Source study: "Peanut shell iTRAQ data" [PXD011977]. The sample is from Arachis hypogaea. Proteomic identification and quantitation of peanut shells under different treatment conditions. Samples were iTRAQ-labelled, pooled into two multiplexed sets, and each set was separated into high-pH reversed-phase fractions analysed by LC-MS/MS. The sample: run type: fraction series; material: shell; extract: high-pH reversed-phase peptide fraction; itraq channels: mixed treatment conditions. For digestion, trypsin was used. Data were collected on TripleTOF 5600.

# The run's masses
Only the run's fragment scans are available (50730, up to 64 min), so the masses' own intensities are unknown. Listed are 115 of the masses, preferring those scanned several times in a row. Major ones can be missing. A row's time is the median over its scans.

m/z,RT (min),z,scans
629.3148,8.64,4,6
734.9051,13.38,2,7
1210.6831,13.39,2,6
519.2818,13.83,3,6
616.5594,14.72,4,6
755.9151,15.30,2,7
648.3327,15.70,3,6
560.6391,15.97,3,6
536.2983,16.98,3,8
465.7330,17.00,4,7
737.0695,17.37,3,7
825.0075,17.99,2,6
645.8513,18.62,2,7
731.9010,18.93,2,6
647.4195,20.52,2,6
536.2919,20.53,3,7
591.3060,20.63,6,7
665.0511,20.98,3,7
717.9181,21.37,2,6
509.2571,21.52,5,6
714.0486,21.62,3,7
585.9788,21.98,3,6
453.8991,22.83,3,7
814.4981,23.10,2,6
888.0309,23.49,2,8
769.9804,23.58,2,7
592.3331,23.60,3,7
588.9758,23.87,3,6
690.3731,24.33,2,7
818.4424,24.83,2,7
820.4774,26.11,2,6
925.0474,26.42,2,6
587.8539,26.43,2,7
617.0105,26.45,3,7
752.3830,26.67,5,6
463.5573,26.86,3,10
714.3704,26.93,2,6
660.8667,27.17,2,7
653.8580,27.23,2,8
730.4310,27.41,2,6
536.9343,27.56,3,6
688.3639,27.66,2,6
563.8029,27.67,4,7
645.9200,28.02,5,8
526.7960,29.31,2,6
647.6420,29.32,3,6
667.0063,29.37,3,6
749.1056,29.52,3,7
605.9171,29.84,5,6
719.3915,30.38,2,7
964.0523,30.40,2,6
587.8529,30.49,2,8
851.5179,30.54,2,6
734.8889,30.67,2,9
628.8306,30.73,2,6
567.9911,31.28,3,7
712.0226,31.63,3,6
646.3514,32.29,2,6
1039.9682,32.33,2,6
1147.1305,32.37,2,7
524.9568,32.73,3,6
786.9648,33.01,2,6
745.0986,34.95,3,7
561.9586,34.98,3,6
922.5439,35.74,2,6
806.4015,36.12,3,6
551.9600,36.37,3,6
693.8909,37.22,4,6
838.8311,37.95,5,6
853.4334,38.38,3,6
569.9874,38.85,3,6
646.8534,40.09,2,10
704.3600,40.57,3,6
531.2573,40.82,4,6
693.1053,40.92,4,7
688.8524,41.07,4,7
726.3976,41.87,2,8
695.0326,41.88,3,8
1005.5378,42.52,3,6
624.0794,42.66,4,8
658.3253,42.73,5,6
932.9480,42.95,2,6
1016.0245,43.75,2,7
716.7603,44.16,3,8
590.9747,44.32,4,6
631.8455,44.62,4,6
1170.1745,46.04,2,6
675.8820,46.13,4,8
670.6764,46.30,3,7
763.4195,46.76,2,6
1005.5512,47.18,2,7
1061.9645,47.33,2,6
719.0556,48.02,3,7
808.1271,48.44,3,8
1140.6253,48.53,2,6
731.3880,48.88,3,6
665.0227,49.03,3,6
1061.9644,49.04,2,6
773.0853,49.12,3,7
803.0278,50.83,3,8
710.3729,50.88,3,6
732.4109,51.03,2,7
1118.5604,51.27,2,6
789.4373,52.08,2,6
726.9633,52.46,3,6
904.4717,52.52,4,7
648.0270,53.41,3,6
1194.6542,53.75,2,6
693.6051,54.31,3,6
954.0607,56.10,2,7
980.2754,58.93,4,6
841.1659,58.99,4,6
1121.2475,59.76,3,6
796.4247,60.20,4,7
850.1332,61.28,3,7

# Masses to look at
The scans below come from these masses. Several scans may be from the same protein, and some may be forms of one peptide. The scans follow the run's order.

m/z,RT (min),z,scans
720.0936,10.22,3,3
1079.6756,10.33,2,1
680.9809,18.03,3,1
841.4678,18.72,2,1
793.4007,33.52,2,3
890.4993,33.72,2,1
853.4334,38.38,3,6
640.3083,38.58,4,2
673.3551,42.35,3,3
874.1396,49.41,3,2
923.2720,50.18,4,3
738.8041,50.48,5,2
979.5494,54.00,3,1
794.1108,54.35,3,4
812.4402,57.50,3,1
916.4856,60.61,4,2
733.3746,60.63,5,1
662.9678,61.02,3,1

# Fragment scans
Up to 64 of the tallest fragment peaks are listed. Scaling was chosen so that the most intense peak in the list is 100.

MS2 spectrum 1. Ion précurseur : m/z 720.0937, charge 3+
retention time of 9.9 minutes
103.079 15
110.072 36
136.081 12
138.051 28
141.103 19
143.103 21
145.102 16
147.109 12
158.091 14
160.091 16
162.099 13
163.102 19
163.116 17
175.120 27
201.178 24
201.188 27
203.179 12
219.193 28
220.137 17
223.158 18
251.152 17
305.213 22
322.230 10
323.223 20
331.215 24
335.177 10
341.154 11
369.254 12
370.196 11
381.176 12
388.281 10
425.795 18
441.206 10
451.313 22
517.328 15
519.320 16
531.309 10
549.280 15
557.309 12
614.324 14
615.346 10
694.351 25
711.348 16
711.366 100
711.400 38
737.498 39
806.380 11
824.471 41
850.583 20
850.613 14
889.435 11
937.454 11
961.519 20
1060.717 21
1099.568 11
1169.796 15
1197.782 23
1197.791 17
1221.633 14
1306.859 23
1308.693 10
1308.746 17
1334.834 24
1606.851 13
What it could be: {"(+304.21)-K(+304.21)IPIHHIPGPEGVR": "99%"}
From: NAD-dependent epimerase/dehydratase domain-containing protein (Ahy_A06g027525, A0A445CNY6)
Annotated peaks: {"y7": 711.366, "y8": 824.471, "b1": 737.498, "y13²⁺": 711.400, "immonium H": 110.072, "y1": 175.120, "y7-NH3": 694.351, "b6": 1334.834, "y3": 331.215, "whole tag": 305.213, "b4": 1060.717, "b2": 850.583, "y9": 961.519, "b2²⁺": 425.795, "b5": 1197.791, "a5": 1169.796, "y6": 614.324, "y1-NH3": 158.091, "b1²⁺": 369.254, "PGPE internal": 381.176, "y5": 557.309, "y12": 1308.693}

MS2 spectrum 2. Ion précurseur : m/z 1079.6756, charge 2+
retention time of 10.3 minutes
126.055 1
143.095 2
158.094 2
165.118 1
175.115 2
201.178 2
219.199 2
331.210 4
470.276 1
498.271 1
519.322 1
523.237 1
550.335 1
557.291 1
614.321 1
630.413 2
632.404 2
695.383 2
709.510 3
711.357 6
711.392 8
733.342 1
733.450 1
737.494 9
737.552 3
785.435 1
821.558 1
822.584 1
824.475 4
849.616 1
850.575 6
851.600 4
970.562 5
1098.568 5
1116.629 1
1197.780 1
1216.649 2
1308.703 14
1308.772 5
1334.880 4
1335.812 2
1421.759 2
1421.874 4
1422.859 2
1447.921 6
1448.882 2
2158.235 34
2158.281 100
Same neutral mass as scan 1, in a different charge state and at about the same time. The peaks in common include scan 1's b5, y1, y3, y6, y12 and y13²⁺.
What it could be: {"(+304.21)-K(+304.21)IPIHHIPGPEGVR": "99%"}
From: NAD-dependent epimerase/dehydratase domain-containing protein (Ahy_A06g027525, A0A445CNY6)
Annotated peaks: {"p": 2158.281, "y12": 1308.703, "y13²⁺": 711.392, "b7": 1447.921, "y10": 1098.568, "y3": 331.210, "a1": 709.510, "y1": 175.115, "b5": 1197.780, "y6": 614.321}

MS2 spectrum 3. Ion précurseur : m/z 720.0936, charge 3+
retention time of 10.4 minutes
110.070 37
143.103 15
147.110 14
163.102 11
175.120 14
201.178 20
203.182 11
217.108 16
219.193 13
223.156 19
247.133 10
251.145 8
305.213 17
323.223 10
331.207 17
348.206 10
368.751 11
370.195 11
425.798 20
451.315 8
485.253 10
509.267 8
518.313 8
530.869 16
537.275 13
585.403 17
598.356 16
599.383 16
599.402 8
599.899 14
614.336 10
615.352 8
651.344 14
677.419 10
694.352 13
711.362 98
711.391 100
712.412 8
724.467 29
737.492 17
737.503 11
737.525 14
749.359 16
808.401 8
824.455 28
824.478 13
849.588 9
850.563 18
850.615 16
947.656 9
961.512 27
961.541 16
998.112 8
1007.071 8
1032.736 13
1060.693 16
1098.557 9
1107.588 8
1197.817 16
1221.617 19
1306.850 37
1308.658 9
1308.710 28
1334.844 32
Same precursor as scan 1 and at about the same time. The peaks in common include that scan's b5, b6, y1, y3, y6, y8, y9 and y12.
What it could be: {"(+304.21)-K(+304.21)IPIHHIPGPEGVR": "99%"}
From: NAD-dependent epimerase/dehydratase domain-containing protein (Ahy_A06g027525, A0A445CNY6)
Annotated peaks: {"y7": 711.391, "a6": 1306.850, "immonium H": 110.070, "b6": 1334.844, "b7²⁺": 724.467, "y8": 824.455, "y12": 1308.710, "y9": 961.512, "b2²⁺": 425.798, "whole tag": 305.213, "y3": 331.207, "b5": 1197.817, "b4²⁺": 530.869, "y1": 175.120, "y7-NH3": 694.352, "b1": 737.503, "y6": 614.336, "y10": 1098.557, "b3": 947.656, "b5²⁺": 599.402}

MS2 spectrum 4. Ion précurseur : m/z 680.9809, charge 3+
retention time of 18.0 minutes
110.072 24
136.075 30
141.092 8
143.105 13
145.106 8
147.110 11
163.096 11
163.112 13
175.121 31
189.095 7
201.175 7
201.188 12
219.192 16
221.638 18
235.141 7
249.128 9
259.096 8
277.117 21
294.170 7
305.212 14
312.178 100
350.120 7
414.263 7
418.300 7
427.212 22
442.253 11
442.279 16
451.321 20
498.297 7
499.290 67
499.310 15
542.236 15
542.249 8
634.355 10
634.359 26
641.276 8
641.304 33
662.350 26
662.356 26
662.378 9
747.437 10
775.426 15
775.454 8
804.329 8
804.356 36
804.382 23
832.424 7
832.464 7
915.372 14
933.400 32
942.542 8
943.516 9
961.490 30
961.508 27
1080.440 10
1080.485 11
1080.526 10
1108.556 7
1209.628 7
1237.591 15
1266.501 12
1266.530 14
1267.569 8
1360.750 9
What it could be: {"(+304.21)-HGYIGEFEYVDDHR": "99%"}
From: 30S ribosomal protein S8, chloroplastic (Ahy_B09g100076, A0A444XVM3)
Annotated peaks: {"y2": 312.178, "b2": 499.290, "y6": 804.356, "y5": 641.304, "y7": 933.400, "y1": 175.121, "immonium Y": 136.075, "b6": 961.508, "b3": 662.356, "a3": 634.359, "immonium H": 110.072, "y3": 427.212, "EF internal": 277.117, "b1²⁺": 221.638, "b1": 442.279, "y4": 542.236, "b8": 1237.591, "y10": 1266.530, "whole tag": 305.212, "y8": 1080.485, "b4": 775.454, "b7": 1108.556, "y2-H2O": 294.170, "b5": 832.464, "a8": 1209.628}

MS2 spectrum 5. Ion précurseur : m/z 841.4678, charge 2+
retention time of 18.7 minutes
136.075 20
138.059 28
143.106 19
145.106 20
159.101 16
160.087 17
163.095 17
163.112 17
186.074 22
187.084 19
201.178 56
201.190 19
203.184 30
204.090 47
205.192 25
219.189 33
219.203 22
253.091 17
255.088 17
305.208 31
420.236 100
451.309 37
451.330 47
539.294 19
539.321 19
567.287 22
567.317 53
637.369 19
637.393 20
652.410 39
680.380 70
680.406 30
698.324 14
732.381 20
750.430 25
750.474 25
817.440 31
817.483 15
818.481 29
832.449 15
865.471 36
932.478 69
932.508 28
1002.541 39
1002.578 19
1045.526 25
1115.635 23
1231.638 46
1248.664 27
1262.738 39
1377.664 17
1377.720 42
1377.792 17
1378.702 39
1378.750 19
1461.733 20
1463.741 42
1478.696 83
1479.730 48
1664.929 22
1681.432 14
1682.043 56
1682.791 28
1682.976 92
What it could be: {"(+304.21)-DFIHDIGEK(+304.21)": "99%"}
From: Water stress and hypersensitive response domain-containing protein (Ahy_A07g031510, A0A445C427)
Annotated peaks: {"b1": 420.236, "b3": 680.380, "b5": 932.478, "b2": 567.317, "b8": 1231.638, "y6": 1002.541, "a3": 652.410, "b4": 817.440, "y4": 750.474, "y7": 1115.635, "y3": 637.393, "a2": 539.321}

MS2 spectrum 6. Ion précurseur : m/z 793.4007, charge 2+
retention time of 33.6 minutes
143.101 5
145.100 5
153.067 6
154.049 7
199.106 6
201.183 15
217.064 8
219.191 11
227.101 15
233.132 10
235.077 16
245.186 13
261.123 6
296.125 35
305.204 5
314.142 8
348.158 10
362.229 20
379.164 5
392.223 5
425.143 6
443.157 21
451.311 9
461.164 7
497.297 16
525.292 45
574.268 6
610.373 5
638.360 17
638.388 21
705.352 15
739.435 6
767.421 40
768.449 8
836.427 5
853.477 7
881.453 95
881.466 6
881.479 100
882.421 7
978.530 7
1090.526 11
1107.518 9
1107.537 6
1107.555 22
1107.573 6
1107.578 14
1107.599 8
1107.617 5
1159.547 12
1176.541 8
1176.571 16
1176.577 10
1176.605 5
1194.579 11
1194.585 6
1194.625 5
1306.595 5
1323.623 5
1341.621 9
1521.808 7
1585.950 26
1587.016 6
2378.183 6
What it could be: {"(+304.21)-GYIENPESM(+15.99)LL": "99%"}
From: Acetyltransferase component of pyruvate dehydrogenase complex (Ahy_B09g095838, A0A444XGN0)
Annotated peaks: {"b2": 525.292, "b4": 767.421, "b7": 1107.555, "b3": 638.388, "b1": 362.229, "a2": 497.297, "y6": 705.352, "y2": 245.186, "b7-NH3": 1090.526, "b8-H2O": 1176.577, "SM(+15.99)L internal": 348.158, "b9": 1341.621, "b6": 978.530, "b5": 881.466, "b8": 1194.585, "y3": 392.223, "b9-H2O": 1323.623}

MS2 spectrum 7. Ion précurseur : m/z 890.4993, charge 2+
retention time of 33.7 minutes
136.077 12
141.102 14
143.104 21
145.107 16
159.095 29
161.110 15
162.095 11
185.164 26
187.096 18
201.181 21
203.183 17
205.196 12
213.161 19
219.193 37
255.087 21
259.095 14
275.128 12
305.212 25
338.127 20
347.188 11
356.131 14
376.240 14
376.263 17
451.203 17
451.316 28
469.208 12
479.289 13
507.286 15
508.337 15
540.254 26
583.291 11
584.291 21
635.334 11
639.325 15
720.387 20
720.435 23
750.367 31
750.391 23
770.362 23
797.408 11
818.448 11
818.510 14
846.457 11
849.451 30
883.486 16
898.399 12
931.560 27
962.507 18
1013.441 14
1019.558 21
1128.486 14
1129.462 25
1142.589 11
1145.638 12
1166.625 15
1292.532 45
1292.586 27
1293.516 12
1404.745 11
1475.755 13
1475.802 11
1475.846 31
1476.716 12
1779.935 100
What it could be: {"(+304.21)-AMQDVIGFYK(+304.21)": "99%"}
From: Aminotransferase class I/classII large domain-containing protein (Ahy_A02g005786, A0A445E7W0)
Annotated peaks: {"b4": 750.367, "b5": 849.451, "y1": 451.316, "y5": 931.560, "whole tag": 305.212, "b7": 1019.558, "b2": 507.286, "b8": 1166.625, "a2": 479.289, "y7": 1145.638, "immonium Y": 136.077, "y9": 1404.745}

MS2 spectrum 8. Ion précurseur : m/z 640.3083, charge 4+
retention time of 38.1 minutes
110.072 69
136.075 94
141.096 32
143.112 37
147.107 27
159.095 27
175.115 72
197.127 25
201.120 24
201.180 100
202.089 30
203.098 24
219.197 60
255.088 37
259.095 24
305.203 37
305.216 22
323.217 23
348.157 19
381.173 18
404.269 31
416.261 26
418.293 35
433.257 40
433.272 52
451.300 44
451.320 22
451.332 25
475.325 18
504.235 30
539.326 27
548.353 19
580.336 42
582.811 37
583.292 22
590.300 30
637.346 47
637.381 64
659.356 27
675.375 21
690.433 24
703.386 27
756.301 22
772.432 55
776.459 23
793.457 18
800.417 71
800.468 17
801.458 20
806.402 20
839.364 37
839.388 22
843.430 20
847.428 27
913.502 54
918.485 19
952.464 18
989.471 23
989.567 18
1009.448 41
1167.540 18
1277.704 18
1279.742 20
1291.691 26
What it could be: {"(+304.21)-QFGYIVLTTSAGIM(+15.99)DHEEAR": "90%"}
From: 30S ribosomal protein S8, chloroplastic (Ahy_B09g100076, A0A444XVM3)
Annotated peaks: {"immonium Y": 136.075, "y1": 175.115, "b4": 800.417, "immonium H": 110.072, "b5": 913.502, "b1": 433.272, "b2": 580.336, "y7-CH4SO": 839.364, "y4": 504.235, "y17-H2O²⁺": 952.464}

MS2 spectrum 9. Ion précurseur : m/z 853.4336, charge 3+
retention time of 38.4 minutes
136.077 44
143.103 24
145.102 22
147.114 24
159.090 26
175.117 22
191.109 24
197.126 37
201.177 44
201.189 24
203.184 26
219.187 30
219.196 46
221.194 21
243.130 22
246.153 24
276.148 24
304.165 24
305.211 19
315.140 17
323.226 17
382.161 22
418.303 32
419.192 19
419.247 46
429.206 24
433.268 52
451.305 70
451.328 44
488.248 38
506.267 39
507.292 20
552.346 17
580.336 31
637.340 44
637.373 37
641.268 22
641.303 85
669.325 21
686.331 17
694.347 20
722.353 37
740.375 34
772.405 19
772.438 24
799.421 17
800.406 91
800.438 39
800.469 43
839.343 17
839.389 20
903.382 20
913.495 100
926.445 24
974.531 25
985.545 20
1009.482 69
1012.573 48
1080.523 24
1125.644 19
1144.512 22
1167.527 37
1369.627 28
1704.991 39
The same neutral mass as scan 8, at another charge and at about the same time. Recurring here: scan 8's b1, b2, b5 and y1.
What it could be: {"(+304.21)-QFGYIVLTTSAGIM(+15.99)DHEEAR": "99%"}
From: 30S ribosomal protein S8, chloroplastic (Ahy_B09g100076, A0A444XVM3)
Annotated peaks: {"b5": 913.495, "y5": 641.303, "b1": 433.268, "b6": 1012.573, "immonium Y": 136.077, "b4": 800.438, "b3": 637.373, "y11-CH4SO": 1167.527, "b2": 580.336, "y13-CH4SO": 1369.627, "y2": 246.153, "y1": 175.117, "y10": 1144.512, "b7": 1125.644, "whole tag": 305.211, "a2": 552.346}

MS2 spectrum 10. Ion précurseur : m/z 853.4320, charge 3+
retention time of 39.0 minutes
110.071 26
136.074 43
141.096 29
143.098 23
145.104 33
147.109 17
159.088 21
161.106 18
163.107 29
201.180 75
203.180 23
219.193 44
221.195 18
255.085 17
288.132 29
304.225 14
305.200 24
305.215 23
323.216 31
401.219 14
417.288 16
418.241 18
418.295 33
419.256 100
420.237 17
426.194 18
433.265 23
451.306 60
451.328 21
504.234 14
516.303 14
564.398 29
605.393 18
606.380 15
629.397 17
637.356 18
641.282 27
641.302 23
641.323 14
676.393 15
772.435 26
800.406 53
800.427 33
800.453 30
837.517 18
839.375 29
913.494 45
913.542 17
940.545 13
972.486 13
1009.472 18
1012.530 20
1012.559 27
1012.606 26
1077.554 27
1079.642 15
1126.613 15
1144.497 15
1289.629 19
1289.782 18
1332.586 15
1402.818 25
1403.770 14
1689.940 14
The same precursor as scan 9. Recurring here: that scan's b1, b4, b5, b6, y5 and y10.
What it could be: {"(+304.21)-QFGYIVLTTSAGIM(+15.99)DHEEAR": "90%"}
From: 30S ribosomal protein S8, chloroplastic (Ahy_B09g100076, A0A444XVM3)
Annotated peaks: {"b5": 913.494, "immonium Y": 136.074, "b4": 800.427, "b6": 1012.559, "immonium H": 110.071, "b1": 433.265, "y5": 641.302, "b3": 637.356, "y12": 1332.586, "y10": 1144.497, "y4": 504.234}

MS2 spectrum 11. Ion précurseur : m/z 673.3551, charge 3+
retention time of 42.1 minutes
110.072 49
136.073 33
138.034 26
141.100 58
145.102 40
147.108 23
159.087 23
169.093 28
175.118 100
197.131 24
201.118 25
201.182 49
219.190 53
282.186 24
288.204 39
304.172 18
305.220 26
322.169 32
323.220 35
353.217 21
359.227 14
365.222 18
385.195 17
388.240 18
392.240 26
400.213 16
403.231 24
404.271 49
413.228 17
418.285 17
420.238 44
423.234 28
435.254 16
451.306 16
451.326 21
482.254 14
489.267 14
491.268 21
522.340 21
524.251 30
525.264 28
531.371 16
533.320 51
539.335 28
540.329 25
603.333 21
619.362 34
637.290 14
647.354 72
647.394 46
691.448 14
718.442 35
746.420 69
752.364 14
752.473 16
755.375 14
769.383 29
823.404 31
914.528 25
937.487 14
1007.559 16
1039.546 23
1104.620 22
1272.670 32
What it could be: {"(+304.21)-VENVPAPAIAIDYWR": "99%"}
From: Ubiquinol oxidase (Ahy_A03g010568, A0A445DMQ3)
Annotated peaks: {"y1": 175.118, "b3": 647.354, "b4": 746.420, "b2": 533.320, "b1": 404.271, "a3": 619.362, "immonium Y": 136.073, "y11": 1272.670, "y6": 823.404, "y3": 524.251, "b6": 914.528, "APAI internal": 353.217, "y5": 752.364}

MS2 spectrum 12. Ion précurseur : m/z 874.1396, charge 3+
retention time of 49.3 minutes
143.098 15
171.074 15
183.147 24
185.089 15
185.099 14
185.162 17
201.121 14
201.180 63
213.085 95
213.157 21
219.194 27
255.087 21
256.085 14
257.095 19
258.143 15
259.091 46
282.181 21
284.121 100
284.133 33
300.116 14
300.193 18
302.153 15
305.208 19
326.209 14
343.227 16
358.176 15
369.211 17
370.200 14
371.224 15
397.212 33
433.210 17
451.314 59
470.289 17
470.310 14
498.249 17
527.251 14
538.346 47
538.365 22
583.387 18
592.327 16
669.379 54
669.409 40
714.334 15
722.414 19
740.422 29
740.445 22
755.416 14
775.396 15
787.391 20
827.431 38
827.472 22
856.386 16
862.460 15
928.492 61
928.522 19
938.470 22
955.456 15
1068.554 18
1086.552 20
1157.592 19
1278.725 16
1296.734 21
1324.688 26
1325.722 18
What it could be: {"VISLGIGDTTEPIPDAITSAMSK(+304.21)": "99%"}
From: Aminotransferase class I/classII large domain-containing protein (Ahy_A02g005786, A0A445E7W0)
Annotated peaks: {"PDA internal": 284.121, "y1": 451.314, "y3": 669.379, "y2": 538.346, "y4": 740.422, "y10": 1324.688, "y5": 827.472, "b2": 213.157, "b3-H2O": 282.181, "b11": 1086.552, "y6": 928.522, "whole tag": 305.208, "y4-H2O": 722.414, "b3": 300.193, "b6": 583.387, "b11-H2O": 1068.554, "PDAIT internal": 498.249, "a2": 185.162, "b5": 470.289, "ISLG internal": 371.224, "SLG internal": 258.143, "b8": 755.416}

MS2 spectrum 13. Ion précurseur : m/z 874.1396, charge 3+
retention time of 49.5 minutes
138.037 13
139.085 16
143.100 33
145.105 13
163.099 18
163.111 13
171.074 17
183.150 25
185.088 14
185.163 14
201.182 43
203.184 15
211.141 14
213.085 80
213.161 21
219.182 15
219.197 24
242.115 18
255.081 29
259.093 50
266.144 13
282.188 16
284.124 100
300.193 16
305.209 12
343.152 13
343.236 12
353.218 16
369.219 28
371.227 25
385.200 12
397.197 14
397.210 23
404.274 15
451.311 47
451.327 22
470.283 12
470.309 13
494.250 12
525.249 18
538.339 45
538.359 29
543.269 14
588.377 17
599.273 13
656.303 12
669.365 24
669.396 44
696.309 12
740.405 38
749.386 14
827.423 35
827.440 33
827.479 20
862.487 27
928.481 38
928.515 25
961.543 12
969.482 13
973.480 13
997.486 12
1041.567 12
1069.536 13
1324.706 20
Same precursor as scan 12 and at about the same time. Shared peaks include scan 12's b2, b3, y1, y2, y6 and y10.
What it could be: {"VISLGIGDTTEPIPDAITSAMSK(+304.21)": "80%", "something else": "20%"}
From: Aminotransferase class I/classII large domain-containing protein (Ahy_A02g005786, A0A445E7W0), if the peptide is right
Annotated peaks: {"y1": 451.311, "y3": 669.396, "y2": 538.359, "y6": 928.515, "b2": 213.161, "y10": 1324.706, "b3": 300.193, "a2": 185.163}

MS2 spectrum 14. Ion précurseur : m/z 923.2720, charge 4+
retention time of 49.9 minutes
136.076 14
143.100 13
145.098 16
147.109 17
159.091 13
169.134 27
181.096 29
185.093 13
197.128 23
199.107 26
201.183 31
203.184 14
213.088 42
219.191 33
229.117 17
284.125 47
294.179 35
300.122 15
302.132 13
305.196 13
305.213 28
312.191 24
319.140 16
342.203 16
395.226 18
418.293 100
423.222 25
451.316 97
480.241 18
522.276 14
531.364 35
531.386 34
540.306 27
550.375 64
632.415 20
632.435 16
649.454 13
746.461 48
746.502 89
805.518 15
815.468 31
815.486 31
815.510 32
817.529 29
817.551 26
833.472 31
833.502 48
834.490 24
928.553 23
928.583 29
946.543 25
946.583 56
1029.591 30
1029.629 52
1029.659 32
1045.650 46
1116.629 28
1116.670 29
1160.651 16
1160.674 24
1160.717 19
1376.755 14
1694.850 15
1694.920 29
What it could be: {"(+304.21)-ILTGGSIVDSEGNFVQPTIVEISPDAPVVK(+304.21)": "99%"}
From: Aldehyde dehydrogenase family 7 member A1 (Ahy_B03g065343, A0A445A1D6)
Annotated peaks: {"b1": 418.293, "y1": 451.316, "y4": 746.502, "b7": 946.583, "y7": 1029.629, "b5": 746.461, "b6": 833.502, "PDA internal": 284.125, "b8": 1045.650, "PD internal": 213.088, "PTI-H2O internal": 294.179, "b2": 531.386, "b6-H2O": 815.486, "b14": 1694.920, "y8": 1116.670, "PT-H2O internal": 181.096, "b7-H2O": 928.583, "whole tag": 305.213, "PV-CO internal": 169.134, "PT internal": 199.107, "y5": 817.551, "PTI internal": 312.191, "b9": 1160.674, "PV internal": 197.128, "PDAPV internal": 480.241, "VE internal": 229.117, "GNF internal": 319.140, "IVE internal": 342.203, "b3": 632.435, "b11": 1376.755, "VDS internal": 302.132, "SP internal": 185.093, "y3": 649.454}

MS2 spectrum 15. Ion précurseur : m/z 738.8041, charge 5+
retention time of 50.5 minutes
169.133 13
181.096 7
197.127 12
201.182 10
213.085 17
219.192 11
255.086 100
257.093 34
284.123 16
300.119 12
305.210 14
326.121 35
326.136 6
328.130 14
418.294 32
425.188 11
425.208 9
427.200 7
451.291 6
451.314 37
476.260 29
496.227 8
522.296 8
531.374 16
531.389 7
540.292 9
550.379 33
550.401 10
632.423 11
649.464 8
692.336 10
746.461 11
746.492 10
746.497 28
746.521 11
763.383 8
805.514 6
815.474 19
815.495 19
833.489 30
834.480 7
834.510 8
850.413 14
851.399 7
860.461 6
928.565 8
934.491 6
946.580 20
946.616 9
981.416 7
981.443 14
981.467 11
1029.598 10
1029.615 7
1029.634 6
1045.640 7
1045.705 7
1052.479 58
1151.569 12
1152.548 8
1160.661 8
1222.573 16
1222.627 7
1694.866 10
Same neutral mass as scan 14, in a different charge state. Shared peaks include that scan's b6, b7, b8, b9, y1, y3, y4 and y7.
What it could be: {"(+304.21)-ILTGGSIVDSEGNFVQPTIVEISPDAPVVK(+304.21)": "90%"}
From: Aldehyde dehydrogenase family 7 member A1 (Ahy_B03g065343, A0A445A1D6)
Annotated peaks: {"y1": 451.314, "y2": 550.379, "b1": 418.294, "b6": 833.489, "y4": 746.497, "b7": 946.580, "b6-H2O": 815.495, "b2": 531.374, "whole tag": 305.210, "b5": 746.461, "b3": 632.423, "b14": 1694.866, "PTIVE internal": 540.292, "y3": 649.464, "b9": 1160.661, "b7-H2O": 928.565, "b8": 1045.640, "y7": 1029.634}

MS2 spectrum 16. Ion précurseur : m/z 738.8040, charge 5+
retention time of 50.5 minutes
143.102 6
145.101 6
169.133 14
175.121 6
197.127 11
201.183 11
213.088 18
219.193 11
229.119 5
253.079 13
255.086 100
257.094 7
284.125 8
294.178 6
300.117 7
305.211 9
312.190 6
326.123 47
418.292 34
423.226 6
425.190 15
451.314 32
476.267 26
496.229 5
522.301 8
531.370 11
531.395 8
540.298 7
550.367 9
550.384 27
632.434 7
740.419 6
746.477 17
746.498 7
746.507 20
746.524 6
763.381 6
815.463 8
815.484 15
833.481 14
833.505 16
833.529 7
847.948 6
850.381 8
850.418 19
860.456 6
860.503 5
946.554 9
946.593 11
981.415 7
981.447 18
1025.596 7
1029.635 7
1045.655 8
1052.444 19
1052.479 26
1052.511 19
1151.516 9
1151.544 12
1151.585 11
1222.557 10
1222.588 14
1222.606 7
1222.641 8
Same precursor as scan 15 and at about the same time. Recurring here: that scan's b5, b6, b7, b8, y1, y2, y4 and y7.
What it could be: {"(+304.21)-ILTGGSIVDSEGNFVQPTIVEISPDAPVVK(+304.21)": "90%"}
From: Aldehyde dehydrogenase family 7 member A1 (Ahy_B03g065343, A0A445A1D6)
Annotated peaks: {"b1": 418.292, "y1": 451.314, "y2": 550.384, "y4": 746.507, "b5": 746.477, "b6": 833.505, "b6-H2O": 815.484, "b7": 946.593, "b2": 531.370, "whole tag": 305.211, "b8": 1045.655, "PDA internal": 284.125, "b3": 632.434, "SPD internal": 300.117, "y7": 1029.635, "PTI internal": 312.190}

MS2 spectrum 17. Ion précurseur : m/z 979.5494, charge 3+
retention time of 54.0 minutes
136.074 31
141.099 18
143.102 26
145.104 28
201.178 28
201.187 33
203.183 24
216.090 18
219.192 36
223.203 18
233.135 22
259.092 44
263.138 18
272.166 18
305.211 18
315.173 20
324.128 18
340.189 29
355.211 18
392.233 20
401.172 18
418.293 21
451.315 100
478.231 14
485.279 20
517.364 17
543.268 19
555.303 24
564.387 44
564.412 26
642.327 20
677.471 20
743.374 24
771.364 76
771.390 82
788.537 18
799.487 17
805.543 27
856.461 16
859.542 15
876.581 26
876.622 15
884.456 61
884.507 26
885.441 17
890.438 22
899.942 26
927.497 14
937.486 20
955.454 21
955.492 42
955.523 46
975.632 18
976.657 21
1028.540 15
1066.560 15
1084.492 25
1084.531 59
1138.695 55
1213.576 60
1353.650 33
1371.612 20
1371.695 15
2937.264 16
What it could be: {"(+304.21)-SYSELAEETGLTNVYVAQLLK(+304.21)": "99%"}
From: Cyanate hydratase (CYN, A0A444YB81)
Annotated peaks: {"y1": 451.315, "b4": 771.390, "b5": 884.456, "b8": 1213.576, "b7": 1084.531, "y7": 1138.695, "b6": 955.492, "b10-H2O": 1353.650, "immonium Y": 136.074, "y4": 805.543, "y2": 564.412, "y5": 876.581, "b2": 555.303, "b3": 642.327, "y3": 677.471, "b6-H2O": 937.486, "whole tag": 305.211, "y6": 975.632, "a5": 856.461, "y5-NH3": 859.542, "a6": 927.497}

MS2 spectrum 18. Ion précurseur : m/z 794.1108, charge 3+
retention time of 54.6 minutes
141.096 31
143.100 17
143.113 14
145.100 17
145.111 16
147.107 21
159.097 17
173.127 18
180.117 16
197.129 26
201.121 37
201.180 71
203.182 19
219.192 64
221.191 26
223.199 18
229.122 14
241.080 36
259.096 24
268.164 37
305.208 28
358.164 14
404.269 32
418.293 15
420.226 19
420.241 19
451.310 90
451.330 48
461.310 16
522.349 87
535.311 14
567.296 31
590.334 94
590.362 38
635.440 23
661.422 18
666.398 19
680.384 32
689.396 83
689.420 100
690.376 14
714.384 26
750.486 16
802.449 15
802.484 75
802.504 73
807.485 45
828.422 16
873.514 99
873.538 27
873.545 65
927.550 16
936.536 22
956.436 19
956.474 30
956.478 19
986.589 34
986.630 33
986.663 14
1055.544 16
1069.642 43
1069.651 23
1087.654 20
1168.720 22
What it could be: {"(+304.21)-VGEVIAITVEEEGDIAK(+304.21)": "99%"}
From: Acetyltransferase component of pyruvate dehydrogenase complex (Ahy_B09g095838, A0A444XGN0)
Annotated peaks: {"b4": 689.420, "b3": 590.334, "y1": 451.310, "y2": 522.349, "b5": 802.504, "y5": 807.485, "b7": 986.630, "b6": 873.538, "y3": 635.440, "b8-H2O": 1069.651, "y6": 936.536, "b9-H2O": 1168.720, "b8": 1087.654, "a4": 661.422, "b2": 461.310, "VEE internal": 358.164}
Looks chimeric with: (+304.21)-DFFNQVESLAFLESK(+304.21), 3+, precursor 794.76. Ions: b4 828.422, y5 927.550, b5 956.478, b6 1055.544

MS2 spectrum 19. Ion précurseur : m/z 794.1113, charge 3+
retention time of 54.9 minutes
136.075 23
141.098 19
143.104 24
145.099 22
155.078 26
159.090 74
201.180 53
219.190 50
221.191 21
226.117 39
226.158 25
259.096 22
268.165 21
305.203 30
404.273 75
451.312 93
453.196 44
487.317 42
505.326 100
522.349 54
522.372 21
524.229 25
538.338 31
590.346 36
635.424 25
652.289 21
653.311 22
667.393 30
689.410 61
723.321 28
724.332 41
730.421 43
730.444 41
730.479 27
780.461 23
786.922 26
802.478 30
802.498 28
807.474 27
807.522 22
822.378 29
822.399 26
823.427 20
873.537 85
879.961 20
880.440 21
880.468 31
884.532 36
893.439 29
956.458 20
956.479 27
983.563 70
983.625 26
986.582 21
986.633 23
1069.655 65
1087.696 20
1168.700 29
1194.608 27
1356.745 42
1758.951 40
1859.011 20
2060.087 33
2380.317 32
The same precursor as scan 18 and at about the same time. Recurring here: scan 18's b3, b4, b5, b6, b7, y1, y2 and y5.
What it could be: {"(+304.21)-VGEVIAITVEEEGDIAK(+304.21)": "99%"}
From: Acetyltransferase component of pyruvate dehydrogenase complex (Ahy_B09g095838, A0A444XGN0)
Annotated peaks: {"y2-NH3": 505.326, "y1": 451.312, "b6": 873.537, "b8-H2O": 1069.655, "b4": 689.410, "y2": 522.349, "b3": 590.346, "p": 2380.317, "b5": 802.498, "y5": 807.474, "y8": 1194.608, "y1²⁺": 226.158, "b7": 986.633, "b15": 1859.011}

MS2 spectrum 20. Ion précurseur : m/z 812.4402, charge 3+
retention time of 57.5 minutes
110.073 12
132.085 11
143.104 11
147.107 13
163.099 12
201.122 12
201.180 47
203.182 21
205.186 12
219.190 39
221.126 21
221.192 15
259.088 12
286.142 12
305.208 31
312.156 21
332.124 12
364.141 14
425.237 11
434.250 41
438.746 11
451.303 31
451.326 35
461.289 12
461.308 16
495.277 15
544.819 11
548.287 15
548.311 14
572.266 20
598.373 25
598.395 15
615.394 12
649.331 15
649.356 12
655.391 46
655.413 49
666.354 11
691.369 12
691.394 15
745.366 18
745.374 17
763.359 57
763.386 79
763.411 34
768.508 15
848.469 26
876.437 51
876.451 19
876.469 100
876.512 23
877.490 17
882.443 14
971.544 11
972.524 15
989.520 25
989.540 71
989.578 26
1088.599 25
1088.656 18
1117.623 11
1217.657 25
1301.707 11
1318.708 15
What it could be: {"(+304.21)-ENTNIIVETFDSLGFK(+304.21)": "99%"}
From: Aminotransferase class I/classII large domain-containing protein (Ahy_A02g005786, A0A445E7W0)
Annotated peaks: {"b5": 876.469, "b4": 763.386, "b6": 989.540, "y3": 655.413, "b1": 434.250, "y1": 451.326, "b8": 1217.657, "b4-H2O": 745.374, "b9": 1318.708, "b6-NH3": 972.524, "y2": 598.395, "b3": 649.356, "b9-NH3": 1301.707, "b6-H2O": 971.544, "y7": 1117.623}

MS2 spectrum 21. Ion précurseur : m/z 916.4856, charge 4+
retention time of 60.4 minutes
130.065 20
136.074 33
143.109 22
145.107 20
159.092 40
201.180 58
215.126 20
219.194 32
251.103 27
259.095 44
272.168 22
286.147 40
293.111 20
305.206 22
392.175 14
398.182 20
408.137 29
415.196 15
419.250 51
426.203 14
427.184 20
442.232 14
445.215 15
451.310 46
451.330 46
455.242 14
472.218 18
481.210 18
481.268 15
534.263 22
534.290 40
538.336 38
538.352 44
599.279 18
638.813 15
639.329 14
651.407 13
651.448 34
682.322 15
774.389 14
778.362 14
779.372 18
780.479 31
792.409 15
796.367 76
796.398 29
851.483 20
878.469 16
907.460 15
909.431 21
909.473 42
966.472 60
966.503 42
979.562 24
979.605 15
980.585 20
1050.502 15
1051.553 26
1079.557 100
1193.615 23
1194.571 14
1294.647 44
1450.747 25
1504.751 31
What it could be: {"(+304.21)-NDFDLGLNTLDYEVWLGDVSIGAAELSK(+304.21)": "90%"}
From: a variant or close relative of Water stress and hypersensitive response domain-containing protein (Ahy_A07g031510, A0A445C427)
Annotated peaks: {"b7": 1079.557, "b4": 796.367, "b6": 966.472, "b1": 419.250, "y1": 451.310, "y2": 538.352, "b9": 1294.647, "b5": 909.473, "b2": 534.290, "immonium W": 159.092, "immonium Y": 136.074, "b11-H2O": 1504.751, "y4": 780.479, "DYE internal": 408.137, "y7": 979.562, "b8": 1193.615, "WLGD internal": 472.218, "EVW internal": 415.196, "LDY internal": 392.175, "b4-H2O": 778.362}

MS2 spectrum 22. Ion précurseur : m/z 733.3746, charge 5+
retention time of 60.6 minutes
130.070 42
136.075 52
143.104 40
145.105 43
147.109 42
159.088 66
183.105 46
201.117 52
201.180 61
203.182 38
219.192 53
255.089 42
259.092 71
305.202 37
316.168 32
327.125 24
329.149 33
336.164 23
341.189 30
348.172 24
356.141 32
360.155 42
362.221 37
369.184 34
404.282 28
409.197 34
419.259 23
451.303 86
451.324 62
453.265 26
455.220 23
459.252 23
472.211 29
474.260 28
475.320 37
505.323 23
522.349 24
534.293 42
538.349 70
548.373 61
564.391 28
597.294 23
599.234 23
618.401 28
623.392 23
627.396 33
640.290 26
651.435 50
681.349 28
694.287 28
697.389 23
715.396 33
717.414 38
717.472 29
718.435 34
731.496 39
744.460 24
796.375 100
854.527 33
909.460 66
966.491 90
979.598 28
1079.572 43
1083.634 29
The same neutral mass as scan 21, in a different charge state and at about the same time. The peaks in common include scan 21's b1, b2, b4, b5, b6, b7 and y2.
What it could be: {"(+304.21)-NDFDLGLNTLDYEVWLGDVSIGAAELSK(+304.21)": "90%"}
From: a variant or close relative of Water stress and hypersensitive response domain-containing protein (Ahy_A07g031510, A0A445C427)
Annotated peaks: {"b4": 796.375, "b6": 966.491, "y2": 538.349, "b5": 909.460, "y1": 451.324, "immonium Y": 136.075, "y3": 651.435, "b7": 1079.572, "b2": 534.293, "b3": 681.349, "y6-NH3²⁺": 453.265, "b1": 419.259, "y11²⁺": 697.389}

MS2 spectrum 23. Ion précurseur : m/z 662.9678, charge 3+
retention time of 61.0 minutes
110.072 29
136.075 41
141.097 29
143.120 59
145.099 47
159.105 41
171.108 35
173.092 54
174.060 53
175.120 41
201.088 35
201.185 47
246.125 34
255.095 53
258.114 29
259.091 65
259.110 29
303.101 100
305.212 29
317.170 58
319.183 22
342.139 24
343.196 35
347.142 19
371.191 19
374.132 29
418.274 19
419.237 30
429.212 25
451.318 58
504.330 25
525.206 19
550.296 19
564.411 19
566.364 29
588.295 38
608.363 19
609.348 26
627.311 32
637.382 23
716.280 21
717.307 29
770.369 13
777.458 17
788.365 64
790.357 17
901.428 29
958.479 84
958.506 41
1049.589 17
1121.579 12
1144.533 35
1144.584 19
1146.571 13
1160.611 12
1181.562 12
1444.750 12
What it could be: {"(+42.01)-MEAVAEGLWGLAEFHER": "85%", "something else": "15%"}
From: Sister chromatid cohesion protein SCC4 (Ahy_B07g087355, A0A444YBW9)
Annotated peaks: {"b2": 303.101, "y8": 958.479, "y6": 788.365, "b1": 174.060, "y1": 175.120, "y4": 588.295, "y9": 1144.533, "immonium H": 110.072, "b3": 374.132, "EAVA internal": 371.191, "y6-H2O": 770.369, "b11-H2O": 1181.562}

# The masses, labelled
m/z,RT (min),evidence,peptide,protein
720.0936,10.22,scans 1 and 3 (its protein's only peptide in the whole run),(+304.21)-K(+304.21)IPIHHIPGPEGVR,NAD-dependent epimerase/dehydratase domain-containing protein (A0A445CNY6) (rests on one peptide)
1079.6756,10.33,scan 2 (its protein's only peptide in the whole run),(+304.21)-K(+304.21)IPIHHIPGPEGVR,NAD-dependent epimerase/dehydratase domain-containing protein (A0A445CNY6) (rests on one peptide)
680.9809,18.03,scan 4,(+304.21)-HGYIGEFEYVDDHR,"30S ribosomal protein S8, chloroplastic (A0A444XVM3)"
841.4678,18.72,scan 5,(+304.21)-DFIHDIGEK(+304.21),Water stress and hypersensitive response domain-containing protein (A0A445C427)
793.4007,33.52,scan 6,(+304.21)-GYIENPESM(+15.99)LL,Acetyltransferase component of pyruvate dehydrogenase complex (A0A444XGN0)
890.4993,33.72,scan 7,(+304.21)-AMQDVIGFYK(+304.21),Aminotransferase class I/classII large domain-containing protein (A0A445E7W0)
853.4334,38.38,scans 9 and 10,(+304.21)-QFGYIVLTTSAGIM(+15.99)DHEEAR,"30S ribosomal protein S8, chloroplastic (A0A444XVM3)"
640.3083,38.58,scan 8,(+304.21)-QFGYIVLTTSAGIM(+15.99)DHEEAR,"30S ribosomal protein S8, chloroplastic (A0A444XVM3)"
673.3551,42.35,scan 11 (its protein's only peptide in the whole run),(+304.21)-VENVPAPAIAIDYWR,Ubiquinol oxidase (A0A445DMQ3) (rests on one peptide)
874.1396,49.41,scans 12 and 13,VISLGIGDTTEPIPDAITSAMSK(+304.21),Aminotransferase class I/classII large domain-containing protein (A0A445E7W0)
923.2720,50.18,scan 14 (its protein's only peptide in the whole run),(+304.21)-ILTGGSIVDSEGNFVQPTIVEISPDAPVVK(+304.21),Aldehyde dehydrogenase family 7 member A1 (A0A445A1D6) (rests on one peptide)
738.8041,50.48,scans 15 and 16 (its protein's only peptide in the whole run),(+304.21)-ILTGGSIVDSEGNFVQPTIVEISPDAPVVK(+304.21),Aldehyde dehydrogenase family 7 member A1 (A0A445A1D6) (rests on one peptide)
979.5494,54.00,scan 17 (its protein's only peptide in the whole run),(+304.21)-SYSELAEETGLTNVYVAQLLK(+304.21),CYN (rests on one peptide)
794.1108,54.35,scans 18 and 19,(+304.21)-VGEVIAITVEEEGDIAK(+304.21),Acetyltransferase component of pyruvate dehydrogenase complex (A0A444XGN0)
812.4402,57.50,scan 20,(+304.21)-ENTNIIVETFDSLGFK(+304.21),Aminotransferase class I/classII large domain-containing protein (A0A445E7W0)
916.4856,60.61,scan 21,(+304.21)-NDFDLGLNTLDYEVWLGDVSIGAAELSK(+304.21),a variant or close relative of Water stress and hypersensitive response domain-containing protein (A0A445C427)
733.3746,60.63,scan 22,(+304.21)-NDFDLGLNTLDYEVWLGDVSIGAAELSK(+304.21),a variant or close relative of Water stress and hypersensitive response domain-containing protein (A0A445C427)
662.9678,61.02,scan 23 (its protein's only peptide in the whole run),(+42.01)-MEAVAEGLWGLAEFHER,Sister chromatid cohesion protein SCC4 (A0A444YBW9) (rests on one peptide)

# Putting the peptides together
- Scans 4, 8, 9 and 10: 2 peptides of 30S ribosomal protein S8, chloroplastic (Ahy_B09g100076, A0A444XVM3). These scans cover residues 105-118 and 159-178 of its 191 residues.
- Scans 5, 21 and 22: 2 peptides of Water stress and hypersensitive response domain-containing protein (Ahy_A07g031510, A0A445C427) or of its close relatives.
- Scans 6, 18 and 19: 2 peptides of Acetyltransferase component of pyruvate dehydrogenase complex (Ahy_B09g095838, A0A444XGN0). These scans cover residues 182-198 and 533-543 of its 543 residues.
- Scans 7, 12 and 20: 3 peptides of Aminotransferase class I/classII large domain-containing protein (Ahy_A02g005786, A0A445E7W0). These scans cover residues 282-304 and 554-579 of its 656 residues. Scan 13 may belong here too.